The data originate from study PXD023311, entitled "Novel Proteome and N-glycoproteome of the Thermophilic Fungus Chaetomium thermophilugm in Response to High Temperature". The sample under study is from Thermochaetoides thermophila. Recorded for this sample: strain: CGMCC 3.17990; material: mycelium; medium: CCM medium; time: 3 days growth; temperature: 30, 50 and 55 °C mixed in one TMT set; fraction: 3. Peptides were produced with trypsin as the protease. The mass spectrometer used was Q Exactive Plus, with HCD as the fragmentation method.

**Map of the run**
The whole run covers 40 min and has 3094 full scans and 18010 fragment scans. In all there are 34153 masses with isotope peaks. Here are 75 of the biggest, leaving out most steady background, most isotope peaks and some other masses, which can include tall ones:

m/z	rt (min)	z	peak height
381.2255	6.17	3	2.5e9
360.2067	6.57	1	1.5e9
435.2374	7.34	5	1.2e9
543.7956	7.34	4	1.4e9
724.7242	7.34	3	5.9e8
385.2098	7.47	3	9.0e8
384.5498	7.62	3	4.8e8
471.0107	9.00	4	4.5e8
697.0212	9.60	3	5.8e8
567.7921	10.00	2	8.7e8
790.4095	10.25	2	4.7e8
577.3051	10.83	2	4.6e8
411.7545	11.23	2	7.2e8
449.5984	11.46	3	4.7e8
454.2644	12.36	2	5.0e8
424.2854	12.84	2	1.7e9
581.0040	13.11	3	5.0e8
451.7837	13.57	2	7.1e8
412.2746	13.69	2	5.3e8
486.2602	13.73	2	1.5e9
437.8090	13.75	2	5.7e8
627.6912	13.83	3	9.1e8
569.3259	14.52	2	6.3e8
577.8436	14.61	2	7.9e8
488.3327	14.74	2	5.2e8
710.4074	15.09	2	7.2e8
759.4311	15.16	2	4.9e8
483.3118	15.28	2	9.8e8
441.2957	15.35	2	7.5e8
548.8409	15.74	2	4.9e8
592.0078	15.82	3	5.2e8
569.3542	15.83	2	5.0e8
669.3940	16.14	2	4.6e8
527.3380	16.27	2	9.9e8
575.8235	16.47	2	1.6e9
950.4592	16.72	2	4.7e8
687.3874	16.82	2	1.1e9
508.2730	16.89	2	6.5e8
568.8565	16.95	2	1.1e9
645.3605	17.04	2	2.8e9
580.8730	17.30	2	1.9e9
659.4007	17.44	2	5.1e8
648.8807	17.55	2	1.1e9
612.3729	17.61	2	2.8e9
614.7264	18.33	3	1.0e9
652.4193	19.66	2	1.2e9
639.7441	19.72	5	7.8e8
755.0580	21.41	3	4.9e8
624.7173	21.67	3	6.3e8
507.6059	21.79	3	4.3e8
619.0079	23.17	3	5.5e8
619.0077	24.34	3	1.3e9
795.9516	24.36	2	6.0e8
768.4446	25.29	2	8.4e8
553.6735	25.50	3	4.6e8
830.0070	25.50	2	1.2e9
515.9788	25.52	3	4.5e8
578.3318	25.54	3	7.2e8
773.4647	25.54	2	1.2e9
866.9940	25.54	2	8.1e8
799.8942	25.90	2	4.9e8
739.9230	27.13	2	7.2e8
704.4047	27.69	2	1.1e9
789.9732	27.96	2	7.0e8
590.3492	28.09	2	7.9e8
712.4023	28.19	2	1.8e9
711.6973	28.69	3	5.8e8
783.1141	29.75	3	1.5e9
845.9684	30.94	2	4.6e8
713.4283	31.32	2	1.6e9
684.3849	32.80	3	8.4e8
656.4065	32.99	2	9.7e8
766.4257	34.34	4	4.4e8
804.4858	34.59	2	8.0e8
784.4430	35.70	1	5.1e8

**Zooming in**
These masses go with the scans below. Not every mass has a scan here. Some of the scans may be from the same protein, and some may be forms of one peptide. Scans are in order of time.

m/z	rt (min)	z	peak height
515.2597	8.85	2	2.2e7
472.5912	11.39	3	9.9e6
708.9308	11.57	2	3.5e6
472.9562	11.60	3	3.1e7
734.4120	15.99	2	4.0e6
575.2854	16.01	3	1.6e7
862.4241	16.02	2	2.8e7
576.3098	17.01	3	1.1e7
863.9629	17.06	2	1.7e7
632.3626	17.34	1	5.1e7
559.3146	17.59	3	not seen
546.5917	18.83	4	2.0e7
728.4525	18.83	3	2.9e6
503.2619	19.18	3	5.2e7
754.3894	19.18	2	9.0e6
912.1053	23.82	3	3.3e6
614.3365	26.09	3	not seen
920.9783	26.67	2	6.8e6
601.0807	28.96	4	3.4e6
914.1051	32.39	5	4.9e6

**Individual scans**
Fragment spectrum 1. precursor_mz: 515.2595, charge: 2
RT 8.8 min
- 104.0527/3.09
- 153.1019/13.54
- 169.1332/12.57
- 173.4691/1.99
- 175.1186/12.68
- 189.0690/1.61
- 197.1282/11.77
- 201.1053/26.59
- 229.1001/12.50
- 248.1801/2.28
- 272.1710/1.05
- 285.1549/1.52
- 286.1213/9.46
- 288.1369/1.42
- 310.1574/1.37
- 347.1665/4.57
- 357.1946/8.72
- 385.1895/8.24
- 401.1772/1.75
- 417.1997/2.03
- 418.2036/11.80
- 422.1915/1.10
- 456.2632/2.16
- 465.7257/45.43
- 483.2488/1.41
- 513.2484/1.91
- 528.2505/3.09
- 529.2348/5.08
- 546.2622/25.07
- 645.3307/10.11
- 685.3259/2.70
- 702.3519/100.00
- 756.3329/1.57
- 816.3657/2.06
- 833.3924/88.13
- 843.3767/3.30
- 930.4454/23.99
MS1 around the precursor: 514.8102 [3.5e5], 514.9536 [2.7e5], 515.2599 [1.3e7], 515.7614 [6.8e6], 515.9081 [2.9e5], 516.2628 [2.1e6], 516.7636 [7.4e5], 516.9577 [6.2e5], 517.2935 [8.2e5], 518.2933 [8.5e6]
Plausible peptides:
  VPMGVQAGDR, confident, 99%
Source protein: Putative mitochondrial 10 kDa heat shock protein (CTHT_0031390, G0S4L1, Chaetomium thermophilum)
Labelled peaks:
- imm M, 104.0527
- a2, 169.1332
- y1, 175.1186
- int(MG), 189.0690
- b2, 197.1282
- int(PM-CO), 201.1053
- int(PM), 229.1001
- int(GVQ), 285.1549
- int(PMG), 286.1213
- int(MGV), 288.1369
- b3-H2O, 310.1574
- y3, 347.1665
- a4, 357.1946
- b4, 385.1895
- y4-NH3, 401.1772
- y8²⁺, 417.1997
- y4, 418.2036
- y9²⁺, 465.7257
- int(PMGVQ), 513.2484
- y5-H2O, 528.2505
- y5-NH3, 529.2348
- y5, 546.2622
- y6, 645.3307
- y7-NH3, 685.3259
- y7, 702.3519
- y8-NH3, 816.3657
- y8, 833.3924
- y9, 930.4454

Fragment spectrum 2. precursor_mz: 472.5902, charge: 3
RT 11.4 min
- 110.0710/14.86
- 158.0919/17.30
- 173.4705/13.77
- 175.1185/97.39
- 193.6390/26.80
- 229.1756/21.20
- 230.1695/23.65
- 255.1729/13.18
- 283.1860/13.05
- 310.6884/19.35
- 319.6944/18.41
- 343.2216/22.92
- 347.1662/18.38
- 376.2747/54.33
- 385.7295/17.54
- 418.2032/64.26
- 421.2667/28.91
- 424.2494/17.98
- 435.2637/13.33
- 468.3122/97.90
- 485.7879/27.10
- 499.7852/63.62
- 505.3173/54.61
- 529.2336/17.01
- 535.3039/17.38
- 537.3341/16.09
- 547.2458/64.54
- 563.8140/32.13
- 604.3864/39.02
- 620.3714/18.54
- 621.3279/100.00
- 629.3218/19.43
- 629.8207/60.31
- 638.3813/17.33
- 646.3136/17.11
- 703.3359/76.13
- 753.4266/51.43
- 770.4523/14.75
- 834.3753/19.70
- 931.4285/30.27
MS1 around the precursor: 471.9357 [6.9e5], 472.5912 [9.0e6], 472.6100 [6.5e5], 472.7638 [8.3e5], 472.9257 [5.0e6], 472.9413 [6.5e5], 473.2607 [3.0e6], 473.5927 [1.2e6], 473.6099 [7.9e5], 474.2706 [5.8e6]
Against scan 1, this peptide measures about 386.24 Da heavier. Shared peaks include that scan's y1, y3 and y4.
Plausible peptides:
  (tmt)-RVPMGVQ(deam)AGDR, confident, 99%
Source protein: Putative mitochondrial 10 kDa heat shock protein (CTHT_0031390, G0S4L1, Chaetomium thermophilum)
Labelled peaks:
- y1-NH3, 158.0919
- y1, 175.1185
- b1²⁺, 193.6390
- intact tag, 230.1695
- b3-NH3²⁺, 283.1860
- y3, 347.1662
- b5²⁺, 385.7295
- y4, 418.2032
- b6²⁺, 435.2637
- b2-NH3, 468.3122
- b7²⁺, 499.7852
- y5-H2O, 529.2336
- b8²⁺, 535.3039
- y5, 547.2458
- b9²⁺, 563.8140
- b10²⁺, 621.3279
- y6, 646.3136
- y7, 703.3359
- b5-NH3, 753.4266
- b5, 770.4523
- y8, 834.3753
- y9, 931.4285

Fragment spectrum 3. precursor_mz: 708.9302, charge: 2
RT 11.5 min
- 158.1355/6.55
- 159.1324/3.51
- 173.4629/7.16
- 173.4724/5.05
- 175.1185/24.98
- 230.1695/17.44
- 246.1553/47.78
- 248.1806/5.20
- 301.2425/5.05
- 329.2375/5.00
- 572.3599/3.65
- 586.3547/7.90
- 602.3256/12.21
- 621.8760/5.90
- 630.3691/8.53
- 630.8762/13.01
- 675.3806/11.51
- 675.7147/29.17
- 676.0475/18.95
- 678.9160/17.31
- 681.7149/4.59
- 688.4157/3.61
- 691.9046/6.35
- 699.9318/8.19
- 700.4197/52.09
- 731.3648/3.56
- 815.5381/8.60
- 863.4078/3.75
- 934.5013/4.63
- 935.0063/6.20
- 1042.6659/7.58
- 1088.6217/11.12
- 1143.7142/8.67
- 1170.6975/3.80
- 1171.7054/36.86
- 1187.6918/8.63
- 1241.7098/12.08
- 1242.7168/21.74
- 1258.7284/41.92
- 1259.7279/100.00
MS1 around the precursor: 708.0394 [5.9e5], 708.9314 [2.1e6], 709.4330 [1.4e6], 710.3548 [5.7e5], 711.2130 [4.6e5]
Plausible peptides:
  (tmt)-VK(tmt)ELNEAR, confident, 99%
Source protein: Putative mitochondrial 10 kDa heat shock protein (CTHT_0031390, G0S4L1, Chaetomium thermophilum)
Labelled peaks:
- y1, 175.1185
- intact tag, 230.1695
- y2, 246.1553
- a1, 301.2425
- b1, 329.2375
- b6²⁺, 586.3547
- y5, 602.3256
- b7²⁺, 621.8760
- precursor-H2O²⁺, 699.9318
- precursor-NH3²⁺, 700.4197
- y6, 731.3648
- b3, 815.5381
- b5, 1042.6659
- y7, 1088.6217
- a6, 1143.7142
- b6, 1171.7054

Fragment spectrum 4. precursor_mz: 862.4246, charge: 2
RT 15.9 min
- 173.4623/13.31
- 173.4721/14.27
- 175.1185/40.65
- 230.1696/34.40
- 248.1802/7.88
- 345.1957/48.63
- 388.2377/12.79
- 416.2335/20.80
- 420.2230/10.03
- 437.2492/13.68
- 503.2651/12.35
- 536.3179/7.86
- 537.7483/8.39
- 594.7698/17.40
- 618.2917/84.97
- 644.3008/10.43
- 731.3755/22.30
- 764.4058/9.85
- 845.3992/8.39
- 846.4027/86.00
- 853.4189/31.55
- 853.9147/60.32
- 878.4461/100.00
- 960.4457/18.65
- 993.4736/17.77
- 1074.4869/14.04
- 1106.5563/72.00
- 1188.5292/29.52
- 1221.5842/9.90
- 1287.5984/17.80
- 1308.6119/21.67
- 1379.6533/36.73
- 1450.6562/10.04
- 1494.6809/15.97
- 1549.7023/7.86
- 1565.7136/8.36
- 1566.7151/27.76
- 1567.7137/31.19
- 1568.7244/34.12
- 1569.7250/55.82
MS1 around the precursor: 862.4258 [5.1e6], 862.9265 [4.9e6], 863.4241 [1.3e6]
Plausible peptides:
  (tmt)-DASDLDNNNVYVR, confident, 99%
Source protein: Secreted protein (CTHT_0049140, G0SB73, Chaetomium thermophilum)
Labelled peaks:
- y1, 175.1185
- intact tag, 230.1696
- b1, 345.1957
- a2, 388.2377
- b2, 416.2335
- y3-NH3, 420.2230
- y3, 437.2492
- b3, 503.2651
- y4, 536.3179
- b4, 618.2917
- b5, 731.3755
- y6, 764.4058
- b6, 846.4027
- precursor-H2O²⁺, 853.4189
- precursor-NH3²⁺, 853.9147
- y7, 878.4461
- b7, 960.4457
- y8, 993.4736
- b8, 1074.4869
- y9, 1106.5563
- b9, 1188.5292
- y10, 1221.5842
- b10, 1287.5984
- y11, 1308.6119
- y12, 1379.6533
- b11, 1450.6562

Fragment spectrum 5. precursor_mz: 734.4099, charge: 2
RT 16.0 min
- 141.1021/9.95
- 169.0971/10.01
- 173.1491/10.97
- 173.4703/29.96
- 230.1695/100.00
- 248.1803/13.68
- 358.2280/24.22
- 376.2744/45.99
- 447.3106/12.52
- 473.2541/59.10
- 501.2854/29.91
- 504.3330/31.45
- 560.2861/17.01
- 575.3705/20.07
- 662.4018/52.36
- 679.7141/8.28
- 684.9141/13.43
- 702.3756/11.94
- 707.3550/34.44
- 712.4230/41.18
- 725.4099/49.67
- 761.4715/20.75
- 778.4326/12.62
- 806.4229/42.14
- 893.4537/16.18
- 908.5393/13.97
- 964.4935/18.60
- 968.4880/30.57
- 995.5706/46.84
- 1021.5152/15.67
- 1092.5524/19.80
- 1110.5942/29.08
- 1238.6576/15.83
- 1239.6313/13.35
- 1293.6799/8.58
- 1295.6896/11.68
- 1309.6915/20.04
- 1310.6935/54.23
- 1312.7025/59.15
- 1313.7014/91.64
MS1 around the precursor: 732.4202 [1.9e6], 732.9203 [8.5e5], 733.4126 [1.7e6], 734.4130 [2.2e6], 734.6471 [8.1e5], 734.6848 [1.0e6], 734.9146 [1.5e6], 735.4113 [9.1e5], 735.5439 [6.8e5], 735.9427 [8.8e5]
Plausible peptides:
  (tmt)-QDSFVSAGAK(tmt), confident, 99%
Source protein: Zinc finger domain-containing protein (CTHT_0058170, G0SCR6, Chaetomium thermophilum)
Labelled peaks:
- intact tag, 230.1695
- b1, 358.2280
- y1, 376.2744
- y2, 447.3106
- b2, 473.2541
- y3, 504.3330
- b3, 560.2861
- y4, 575.3705
- y5, 662.4018
- b4, 707.3550
- precursor-H2O²⁺, 725.4099
- y6, 761.4715
- a5, 778.4326
- b5, 806.4229
- b6, 893.4537
- y7, 908.5393
- b7, 964.4935
- y8, 995.5706
- b8, 1021.5152
- b9, 1092.5524
- y9, 1110.5942

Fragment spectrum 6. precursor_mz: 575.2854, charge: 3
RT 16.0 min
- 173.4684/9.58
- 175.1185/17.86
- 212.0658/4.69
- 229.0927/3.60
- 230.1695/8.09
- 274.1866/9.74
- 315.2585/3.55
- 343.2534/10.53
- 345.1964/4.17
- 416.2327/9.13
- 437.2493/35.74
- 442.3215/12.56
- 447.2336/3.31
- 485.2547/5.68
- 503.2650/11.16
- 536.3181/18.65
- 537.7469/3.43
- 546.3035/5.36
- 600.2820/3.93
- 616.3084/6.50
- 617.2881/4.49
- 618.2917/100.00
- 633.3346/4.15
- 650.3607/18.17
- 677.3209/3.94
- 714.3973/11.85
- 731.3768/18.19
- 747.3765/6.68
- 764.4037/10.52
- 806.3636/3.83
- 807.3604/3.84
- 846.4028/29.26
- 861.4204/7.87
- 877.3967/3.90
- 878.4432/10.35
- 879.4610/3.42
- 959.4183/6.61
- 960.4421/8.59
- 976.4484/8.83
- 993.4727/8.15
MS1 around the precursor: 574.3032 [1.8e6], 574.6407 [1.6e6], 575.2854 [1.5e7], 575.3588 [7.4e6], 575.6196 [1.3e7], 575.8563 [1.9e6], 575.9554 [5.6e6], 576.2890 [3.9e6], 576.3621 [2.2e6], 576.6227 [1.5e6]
Same neutral mass as scan 4, in a different charge state and at about the same time. Recurring here: that scan's b6, b7, y1, y3, y4, y6, y7 and y8.
Plausible peptides:
  (tmt)-DASDLDNNNVYVR, confident, 99%
Source protein: Secreted protein (CTHT_0049140, G0SB73, Chaetomium thermophilum)
Labelled peaks:
- y1, 175.1185
- int(NN), 229.0927
- intact tag, 230.1695
- y2, 274.1866
- b1, 345.1964
- b2, 416.2327
- y3, 437.2493
- b3-H2O, 485.2547
- b3, 503.2650
- y4, 536.3181
- b4-H2O, 600.2820
- b4, 618.2917
- y5-NH3, 633.3346
- y5, 650.3607
- b5, 731.3768
- y6-NH3, 747.3765
- y6, 764.4037
- b6, 846.4028
- y7-NH3, 861.4204
- y7, 878.4432
- b7, 960.4421
- y8-NH3, 976.4484
- y8, 993.4727

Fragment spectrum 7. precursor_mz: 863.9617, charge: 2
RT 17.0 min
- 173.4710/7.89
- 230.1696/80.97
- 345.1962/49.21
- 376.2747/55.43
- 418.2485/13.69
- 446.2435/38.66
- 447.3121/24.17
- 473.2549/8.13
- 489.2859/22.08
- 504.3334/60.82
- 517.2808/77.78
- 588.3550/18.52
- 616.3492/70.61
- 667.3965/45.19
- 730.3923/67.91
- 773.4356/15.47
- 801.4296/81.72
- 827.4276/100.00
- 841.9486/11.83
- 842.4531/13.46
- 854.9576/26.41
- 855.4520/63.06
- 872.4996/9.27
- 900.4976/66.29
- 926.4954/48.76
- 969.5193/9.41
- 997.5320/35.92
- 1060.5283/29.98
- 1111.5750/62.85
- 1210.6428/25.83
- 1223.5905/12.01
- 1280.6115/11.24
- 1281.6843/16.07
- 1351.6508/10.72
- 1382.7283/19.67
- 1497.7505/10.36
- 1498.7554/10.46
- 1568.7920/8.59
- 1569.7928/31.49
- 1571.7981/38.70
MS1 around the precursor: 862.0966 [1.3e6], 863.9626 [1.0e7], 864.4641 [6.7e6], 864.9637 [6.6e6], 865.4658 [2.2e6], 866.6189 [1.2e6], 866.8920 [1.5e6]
Plausible peptides:
  (tmt)-DTAVNAVC(cam)YGAK(tmt), confident, 99%
Source protein: H/ACA ribonucleoprotein complex subunit CBF5 (CBF5, G0SGK0, Chaetomium thermophilum)
Labelled peaks:
- intact tag, 230.1696
- b1, 345.1962
- y1, 376.2747
- a2, 418.2485
- b2, 446.2435
- y2, 447.3121
- a3, 489.2859
- y3, 504.3334
- b3, 517.2808
- a4, 588.3550
- b4, 616.3492
- y4, 667.3965
- b5, 730.3923
- a6, 773.4356
- b6, 801.4296
- y5, 827.4276
- precursor-H2O²⁺, 854.9576
- precursor-NH3²⁺, 855.4520
- a7, 872.4996
- b7, 900.4976
- y6, 926.4954
- y7, 997.5320
- b8, 1060.5283
- y8, 1111.5750
- y9, 1210.6428
- b9, 1223.5905
- b10, 1280.6115
- y10, 1281.6843
- b11, 1351.6508
- y11, 1382.7283

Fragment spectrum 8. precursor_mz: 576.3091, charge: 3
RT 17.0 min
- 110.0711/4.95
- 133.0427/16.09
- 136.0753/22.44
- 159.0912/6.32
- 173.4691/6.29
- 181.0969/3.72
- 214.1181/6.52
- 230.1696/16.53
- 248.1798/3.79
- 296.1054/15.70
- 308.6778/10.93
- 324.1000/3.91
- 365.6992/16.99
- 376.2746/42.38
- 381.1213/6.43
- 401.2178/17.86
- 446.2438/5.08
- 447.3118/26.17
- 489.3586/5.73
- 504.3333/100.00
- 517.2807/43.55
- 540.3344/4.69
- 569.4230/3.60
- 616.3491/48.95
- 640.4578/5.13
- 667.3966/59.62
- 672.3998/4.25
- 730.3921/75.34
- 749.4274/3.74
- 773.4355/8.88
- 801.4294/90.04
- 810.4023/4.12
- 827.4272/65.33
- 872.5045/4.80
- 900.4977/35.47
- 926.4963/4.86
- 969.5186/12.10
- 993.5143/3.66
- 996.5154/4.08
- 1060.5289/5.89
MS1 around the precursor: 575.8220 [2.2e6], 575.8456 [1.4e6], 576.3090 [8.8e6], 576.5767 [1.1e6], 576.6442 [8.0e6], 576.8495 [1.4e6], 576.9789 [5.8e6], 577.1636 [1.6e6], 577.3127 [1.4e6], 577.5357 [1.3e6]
The same neutral mass as scan 7, at another charge and at about the same time. The peaks in common include that scan's b7, b8, y1, y2, y3, y4, y5 and y6.
Plausible peptides:
  (tmt)-DTAVNAVC(cam)YGAK(tmt), confident, 99%
Source protein: H/ACA ribonucleoprotein complex subunit CBF5 (CBF5, G0SGK0, Chaetomium thermophilum)
Labelled peaks:
- imm C(cam), 133.0427
- imm Y, 136.0753
- int(VN), 214.1181
- intact tag, 230.1696
- int(C(cam)Y-CO), 296.1054
- int(C(cam)Y), 324.1000
- y1, 376.2746
- int(C(cam)YG), 381.1213
- b2, 446.2438
- y2, 447.3118
- y3, 504.3333
- b3, 517.2807
- b4, 616.3491
- y4, 667.3966
- b5, 730.3921
- a6, 773.4355
- b6, 801.4294
- y5-NH3, 810.4023
- y5, 827.4272
- a7, 872.5045
- b7, 900.4977
- y6, 926.4963
- b8, 1060.5289

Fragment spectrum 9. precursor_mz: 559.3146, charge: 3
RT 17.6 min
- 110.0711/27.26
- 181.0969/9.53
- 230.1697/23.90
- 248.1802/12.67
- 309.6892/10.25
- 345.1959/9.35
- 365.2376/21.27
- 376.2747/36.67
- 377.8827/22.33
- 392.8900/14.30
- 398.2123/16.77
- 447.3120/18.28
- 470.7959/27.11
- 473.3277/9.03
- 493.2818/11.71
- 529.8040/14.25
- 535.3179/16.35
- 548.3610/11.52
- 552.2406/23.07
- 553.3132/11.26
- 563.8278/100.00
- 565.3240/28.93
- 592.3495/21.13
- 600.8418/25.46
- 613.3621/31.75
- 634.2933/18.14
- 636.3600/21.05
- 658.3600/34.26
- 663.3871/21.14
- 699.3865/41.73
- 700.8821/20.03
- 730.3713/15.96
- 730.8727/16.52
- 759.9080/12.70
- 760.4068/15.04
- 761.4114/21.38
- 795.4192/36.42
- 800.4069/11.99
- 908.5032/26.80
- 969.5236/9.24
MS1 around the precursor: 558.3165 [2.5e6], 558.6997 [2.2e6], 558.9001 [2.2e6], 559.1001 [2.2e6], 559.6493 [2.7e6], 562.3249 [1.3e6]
Plausible peptides:
  (tmt)-RWGMGPVASEK(tmt), likely, 80%
Source protein: H/ACA ribonucleoprotein complex subunit CBF5 (CBF5, G0SGK0, Chaetomium thermophilum), if the peptide is right
Labelled peaks:
- intact tag, 230.1697
- y1, 376.2747
- precursor-H2O³⁺, 553.3132
- y3, 592.3495
- y4, 663.3871
- b4, 760.4068
- b5-NH3, 800.4069

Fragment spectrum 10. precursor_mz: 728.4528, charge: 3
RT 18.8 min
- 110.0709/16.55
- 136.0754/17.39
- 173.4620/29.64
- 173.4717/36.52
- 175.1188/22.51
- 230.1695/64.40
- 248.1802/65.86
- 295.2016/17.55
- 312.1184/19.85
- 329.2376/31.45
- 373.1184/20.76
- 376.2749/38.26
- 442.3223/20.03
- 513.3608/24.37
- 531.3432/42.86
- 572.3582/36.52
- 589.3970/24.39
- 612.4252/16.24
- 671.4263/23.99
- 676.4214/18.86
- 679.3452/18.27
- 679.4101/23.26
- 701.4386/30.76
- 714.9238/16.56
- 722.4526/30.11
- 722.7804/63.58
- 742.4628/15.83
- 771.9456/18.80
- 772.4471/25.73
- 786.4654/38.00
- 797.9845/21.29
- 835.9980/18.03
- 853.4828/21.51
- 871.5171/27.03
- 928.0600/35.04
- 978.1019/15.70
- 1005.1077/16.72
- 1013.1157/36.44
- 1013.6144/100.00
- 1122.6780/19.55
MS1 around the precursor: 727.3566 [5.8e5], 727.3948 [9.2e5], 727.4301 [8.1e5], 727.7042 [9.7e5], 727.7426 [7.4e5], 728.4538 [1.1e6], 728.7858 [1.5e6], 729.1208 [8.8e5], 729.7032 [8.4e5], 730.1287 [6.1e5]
Plausible peptides:
  (tmt)-VLAVGPGALDK(tmt)DGK(tmt)R, confident, 99%
Source protein: Putative mitochondrial 10 kDa heat shock protein (CTHT_0031390, G0S4L1, Chaetomium thermophilum)
Labelled peaks:
- y1, 175.1188
- intact tag, 230.1695
- y3²⁺, 295.2016
- b1, 329.2376
- b2, 442.3223
- b3, 513.3608
- y5²⁺, 531.3432
- y3, 589.3970
- b4, 612.4252
- precursor-H2O³⁺, 722.4526
- precursor-NH3³⁺, 722.7804
- y11²⁺, 786.4654
- b12²⁺, 797.9845
- y12²⁺, 835.9980
- y13²⁺, 871.5171
- y14²⁺, 928.0600
- b10, 1122.6780

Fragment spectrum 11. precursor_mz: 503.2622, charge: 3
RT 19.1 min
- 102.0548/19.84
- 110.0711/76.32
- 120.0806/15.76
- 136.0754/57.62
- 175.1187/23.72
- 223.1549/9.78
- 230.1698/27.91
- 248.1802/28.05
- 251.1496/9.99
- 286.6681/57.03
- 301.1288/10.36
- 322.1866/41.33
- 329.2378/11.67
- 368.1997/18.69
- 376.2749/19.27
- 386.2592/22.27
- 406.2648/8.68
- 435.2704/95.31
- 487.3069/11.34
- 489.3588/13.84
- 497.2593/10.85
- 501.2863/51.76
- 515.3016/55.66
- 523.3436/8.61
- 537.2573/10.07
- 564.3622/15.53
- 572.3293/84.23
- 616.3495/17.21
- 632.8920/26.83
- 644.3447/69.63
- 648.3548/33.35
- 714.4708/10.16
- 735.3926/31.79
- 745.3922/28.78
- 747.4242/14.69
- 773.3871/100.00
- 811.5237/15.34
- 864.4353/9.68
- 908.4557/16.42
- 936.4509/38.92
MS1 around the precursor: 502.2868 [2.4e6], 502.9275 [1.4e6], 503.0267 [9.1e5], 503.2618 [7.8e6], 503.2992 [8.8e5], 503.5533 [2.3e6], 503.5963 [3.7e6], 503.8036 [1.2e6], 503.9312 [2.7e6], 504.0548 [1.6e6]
Plausible peptides:
  (tmt)-VGEEEYHIFR, confident, 99%
Source protein: Putative mitochondrial 10 kDa heat shock protein (CTHT_0031390, G0S4L1, Chaetomium thermophilum)
Labelled peaks:
- imm E, 102.0548
- imm H, 110.0711
- imm F, 120.0806
- imm Y, 136.0754
- y1, 175.1187
- int(HI-CO), 223.1549
- intact tag, 230.1698
- int(HI), 251.1496
- y4²⁺, 286.6681
- int(YH), 301.1288
- y2, 322.1866
- b1, 329.2378
- y5²⁺, 368.1997
- b2, 386.2592
- y3, 435.2704
- a3, 487.3069
- precursor-H2O³⁺, 497.2593
- b3, 515.3016
- b7²⁺, 537.2573
- y4, 572.3293
- a4, 616.3495
- b4, 644.3447
- y5, 735.3926
- a5, 745.3922
- b5, 773.3871
- y6, 864.4353
- a6, 908.4557
- b6, 936.4509

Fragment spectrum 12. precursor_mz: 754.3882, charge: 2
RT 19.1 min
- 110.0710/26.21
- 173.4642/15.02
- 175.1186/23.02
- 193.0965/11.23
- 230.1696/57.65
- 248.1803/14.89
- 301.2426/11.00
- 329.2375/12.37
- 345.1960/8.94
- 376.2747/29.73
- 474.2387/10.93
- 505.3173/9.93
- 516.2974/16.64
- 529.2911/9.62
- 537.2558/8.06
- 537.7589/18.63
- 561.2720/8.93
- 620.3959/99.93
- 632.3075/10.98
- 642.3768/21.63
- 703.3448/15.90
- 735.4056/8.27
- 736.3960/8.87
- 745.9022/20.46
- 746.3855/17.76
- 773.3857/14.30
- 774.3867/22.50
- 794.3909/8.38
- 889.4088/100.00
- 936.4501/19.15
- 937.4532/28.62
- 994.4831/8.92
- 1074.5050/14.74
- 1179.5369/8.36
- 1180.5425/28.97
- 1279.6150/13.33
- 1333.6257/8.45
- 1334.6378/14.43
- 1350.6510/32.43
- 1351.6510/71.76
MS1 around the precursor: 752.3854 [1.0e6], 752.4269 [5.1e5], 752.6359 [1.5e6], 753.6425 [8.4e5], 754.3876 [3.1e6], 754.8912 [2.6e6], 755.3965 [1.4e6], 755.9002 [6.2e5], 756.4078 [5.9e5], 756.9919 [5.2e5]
The same neutral mass as scan 11, in a different charge state and at about the same time. The peaks in common include scan 11's b1, b5, b6, b7²⁺ and y1.
Plausible peptides:
  (tmt)-VGEEEYHIFR, probable, 90%
Source protein: Putative mitochondrial 10 kDa heat shock protein (CTHT_0031390, G0S4L1, Chaetomium thermophilum)
Labelled peaks:
- imm H, 110.0710
- y1, 175.1186
- intact tag, 230.1696
- a1, 301.2426
- b1, 329.2375
- b7²⁺, 537.2558
- b5, 773.3857
- b6, 936.4501
- y9, 1179.5369

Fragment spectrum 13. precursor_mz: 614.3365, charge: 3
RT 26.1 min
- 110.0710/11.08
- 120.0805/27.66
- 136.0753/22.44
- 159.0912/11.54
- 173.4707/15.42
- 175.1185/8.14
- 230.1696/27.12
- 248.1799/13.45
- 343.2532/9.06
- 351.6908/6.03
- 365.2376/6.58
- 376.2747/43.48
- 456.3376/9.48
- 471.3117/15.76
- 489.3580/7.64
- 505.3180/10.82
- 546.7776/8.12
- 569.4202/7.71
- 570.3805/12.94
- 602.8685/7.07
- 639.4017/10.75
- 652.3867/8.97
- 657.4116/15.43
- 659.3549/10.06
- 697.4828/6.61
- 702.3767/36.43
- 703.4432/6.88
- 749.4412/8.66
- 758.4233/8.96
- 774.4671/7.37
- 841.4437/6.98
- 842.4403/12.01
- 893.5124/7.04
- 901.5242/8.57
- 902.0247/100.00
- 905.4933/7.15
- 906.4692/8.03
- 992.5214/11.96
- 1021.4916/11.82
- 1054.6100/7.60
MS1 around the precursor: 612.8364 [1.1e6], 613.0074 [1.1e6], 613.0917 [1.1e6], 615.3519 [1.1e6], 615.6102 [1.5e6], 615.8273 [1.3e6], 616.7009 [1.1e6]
Plausible peptides:
  (tmt)-GALVSYN(deam)GFPSETLR, likely, 65%
Source protein: Secreted protein (CTHT_0049140, G0SB73, Chaetomium thermophilum), if the peptide is right
Labelled peaks:
- imm F, 120.0805
- imm Y, 136.0753
- y1, 175.1185
- intact tag, 230.1696
- y6²⁺, 351.6908
- b3, 471.3117
- b4, 570.3805
- b5-H2O, 639.4017
- b5, 657.4116
- y6, 702.3767
- y8, 906.4692
- b8, 992.5214
- y9, 1021.4916

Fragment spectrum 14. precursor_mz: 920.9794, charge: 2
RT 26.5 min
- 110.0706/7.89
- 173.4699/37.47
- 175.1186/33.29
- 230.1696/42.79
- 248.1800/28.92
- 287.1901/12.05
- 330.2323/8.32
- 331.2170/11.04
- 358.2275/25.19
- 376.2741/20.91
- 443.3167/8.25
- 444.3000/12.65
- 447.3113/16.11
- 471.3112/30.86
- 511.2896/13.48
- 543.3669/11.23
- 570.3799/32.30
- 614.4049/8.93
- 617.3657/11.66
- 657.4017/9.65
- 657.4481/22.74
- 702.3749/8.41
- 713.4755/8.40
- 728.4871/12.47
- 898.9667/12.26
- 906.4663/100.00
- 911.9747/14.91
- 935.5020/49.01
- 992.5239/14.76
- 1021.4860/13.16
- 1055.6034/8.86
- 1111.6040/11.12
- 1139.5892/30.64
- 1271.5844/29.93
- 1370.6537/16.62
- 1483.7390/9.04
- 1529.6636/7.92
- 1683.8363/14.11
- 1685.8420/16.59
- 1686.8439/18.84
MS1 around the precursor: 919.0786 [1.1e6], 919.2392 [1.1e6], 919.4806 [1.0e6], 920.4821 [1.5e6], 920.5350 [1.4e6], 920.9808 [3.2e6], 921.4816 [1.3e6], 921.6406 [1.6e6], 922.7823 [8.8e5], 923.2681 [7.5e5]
Plausible peptides:
  (tmt)-GALVSYN(deam)GFPSETLR, confident, 99%
Source protein: Secreted protein (CTHT_0049140, G0SB73, Chaetomium thermophilum)
Labelled peaks:
- y1, 175.1186
- intact tag, 230.1696
- b1, 287.1901
- a2, 330.2323
- b2, 358.2275
- a3, 443.3167
- b3, 471.3112
- b4, 570.3799
- y6, 702.3749
- y8, 906.4663
- precursor-H2O²⁺, 911.9747
- b7, 935.5020
- b8, 992.5239
- y9, 1021.4860
- b9, 1139.5892
- y11, 1271.5844
- y12, 1370.6537
- y13, 1483.7390

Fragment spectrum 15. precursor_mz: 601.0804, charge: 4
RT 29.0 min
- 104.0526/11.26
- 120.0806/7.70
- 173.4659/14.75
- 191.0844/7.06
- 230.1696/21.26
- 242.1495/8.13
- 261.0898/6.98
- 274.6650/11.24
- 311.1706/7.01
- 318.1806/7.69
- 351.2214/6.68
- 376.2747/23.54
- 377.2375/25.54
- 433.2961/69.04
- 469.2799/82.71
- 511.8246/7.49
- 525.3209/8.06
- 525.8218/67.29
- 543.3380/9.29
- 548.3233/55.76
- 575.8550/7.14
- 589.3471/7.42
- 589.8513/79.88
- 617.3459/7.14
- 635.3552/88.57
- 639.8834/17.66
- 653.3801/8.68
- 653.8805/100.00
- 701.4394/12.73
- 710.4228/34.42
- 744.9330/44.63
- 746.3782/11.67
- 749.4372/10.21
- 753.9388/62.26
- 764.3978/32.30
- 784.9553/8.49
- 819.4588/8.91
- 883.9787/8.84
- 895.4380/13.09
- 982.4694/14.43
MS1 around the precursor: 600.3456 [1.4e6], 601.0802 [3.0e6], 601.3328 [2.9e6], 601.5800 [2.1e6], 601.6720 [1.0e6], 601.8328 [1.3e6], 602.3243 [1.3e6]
Plausible peptides: no peptide assigned

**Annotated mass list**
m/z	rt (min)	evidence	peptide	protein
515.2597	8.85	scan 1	VPMGVQAGDR	Putative mitochondrial 10 kDa heat shock protein (G0S4L1)
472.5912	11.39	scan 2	(tmt)-RVPMGVQ(deam)AGDR	Putative mitochondrial 10 kDa heat shock protein (G0S4L1)
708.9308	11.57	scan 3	(tmt)-VK(tmt)ELNEAR	Putative mitochondrial 10 kDa heat shock protein (G0S4L1)
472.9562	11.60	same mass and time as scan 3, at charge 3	(tmt)-VK(tmt)ELNEAR	Putative mitochondrial 10 kDa heat shock protein (G0S4L1)
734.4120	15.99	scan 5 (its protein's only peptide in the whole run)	(tmt)-QDSFVSAGAK(tmt)	Zinc finger domain-containing protein (G0SCR6) (rests on one peptide)
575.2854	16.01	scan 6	(tmt)-DASDLDNNNVYVR	Secreted protein (G0SB73)
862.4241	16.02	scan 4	(tmt)-DASDLDNNNVYVR	Secreted protein (G0SB73)
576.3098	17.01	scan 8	(tmt)-DTAVNAVC(cam)YGAK(tmt)	CBF5
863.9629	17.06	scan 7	(tmt)-DTAVNAVC(cam)YGAK(tmt)	CBF5
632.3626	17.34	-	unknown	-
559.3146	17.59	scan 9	(tmt)-RWGMGPVASEK(tmt) (uncertain)	CBF5, if the peptide is right
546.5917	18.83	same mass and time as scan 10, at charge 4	(tmt)-VLAVGPGALDK(tmt)DGK(tmt)R	Putative mitochondrial 10 kDa heat shock protein (G0S4L1)
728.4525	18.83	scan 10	(tmt)-VLAVGPGALDK(tmt)DGK(tmt)R	Putative mitochondrial 10 kDa heat shock protein (G0S4L1)
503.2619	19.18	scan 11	(tmt)-VGEEEYHIFR	Putative mitochondrial 10 kDa heat shock protein (G0S4L1)
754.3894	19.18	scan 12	(tmt)-VGEEEYHIFR	Putative mitochondrial 10 kDa heat shock protein (G0S4L1)
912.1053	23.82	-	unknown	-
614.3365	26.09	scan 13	(tmt)-GALVSYN(deam)GFPSETLR (uncertain)	Secreted protein (G0SB73), if the peptide is right
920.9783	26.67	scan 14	(tmt)-GALVSYN(deam)GFPSETLR	Secreted protein (G0SB73)
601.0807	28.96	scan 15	unknown	-
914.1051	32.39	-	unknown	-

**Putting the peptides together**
- Scans 1, 2, 3, 10, 11 and 12: 5 peptides of Putative mitochondrial 10 kDa heat shock protein (CTHT_0031390, G0S4L1, Chaetomium thermophilum). These scans cover residues 41-73 and 86-95 of its 105 residues.
- Scans 4, 6 and 14: 2 peptides of Secreted protein (CTHT_0049140, G0SB73, Chaetomium thermophilum). These scans cover residues 91-103 and 211-225 of its 273 residues. Scan 13 may belong here too.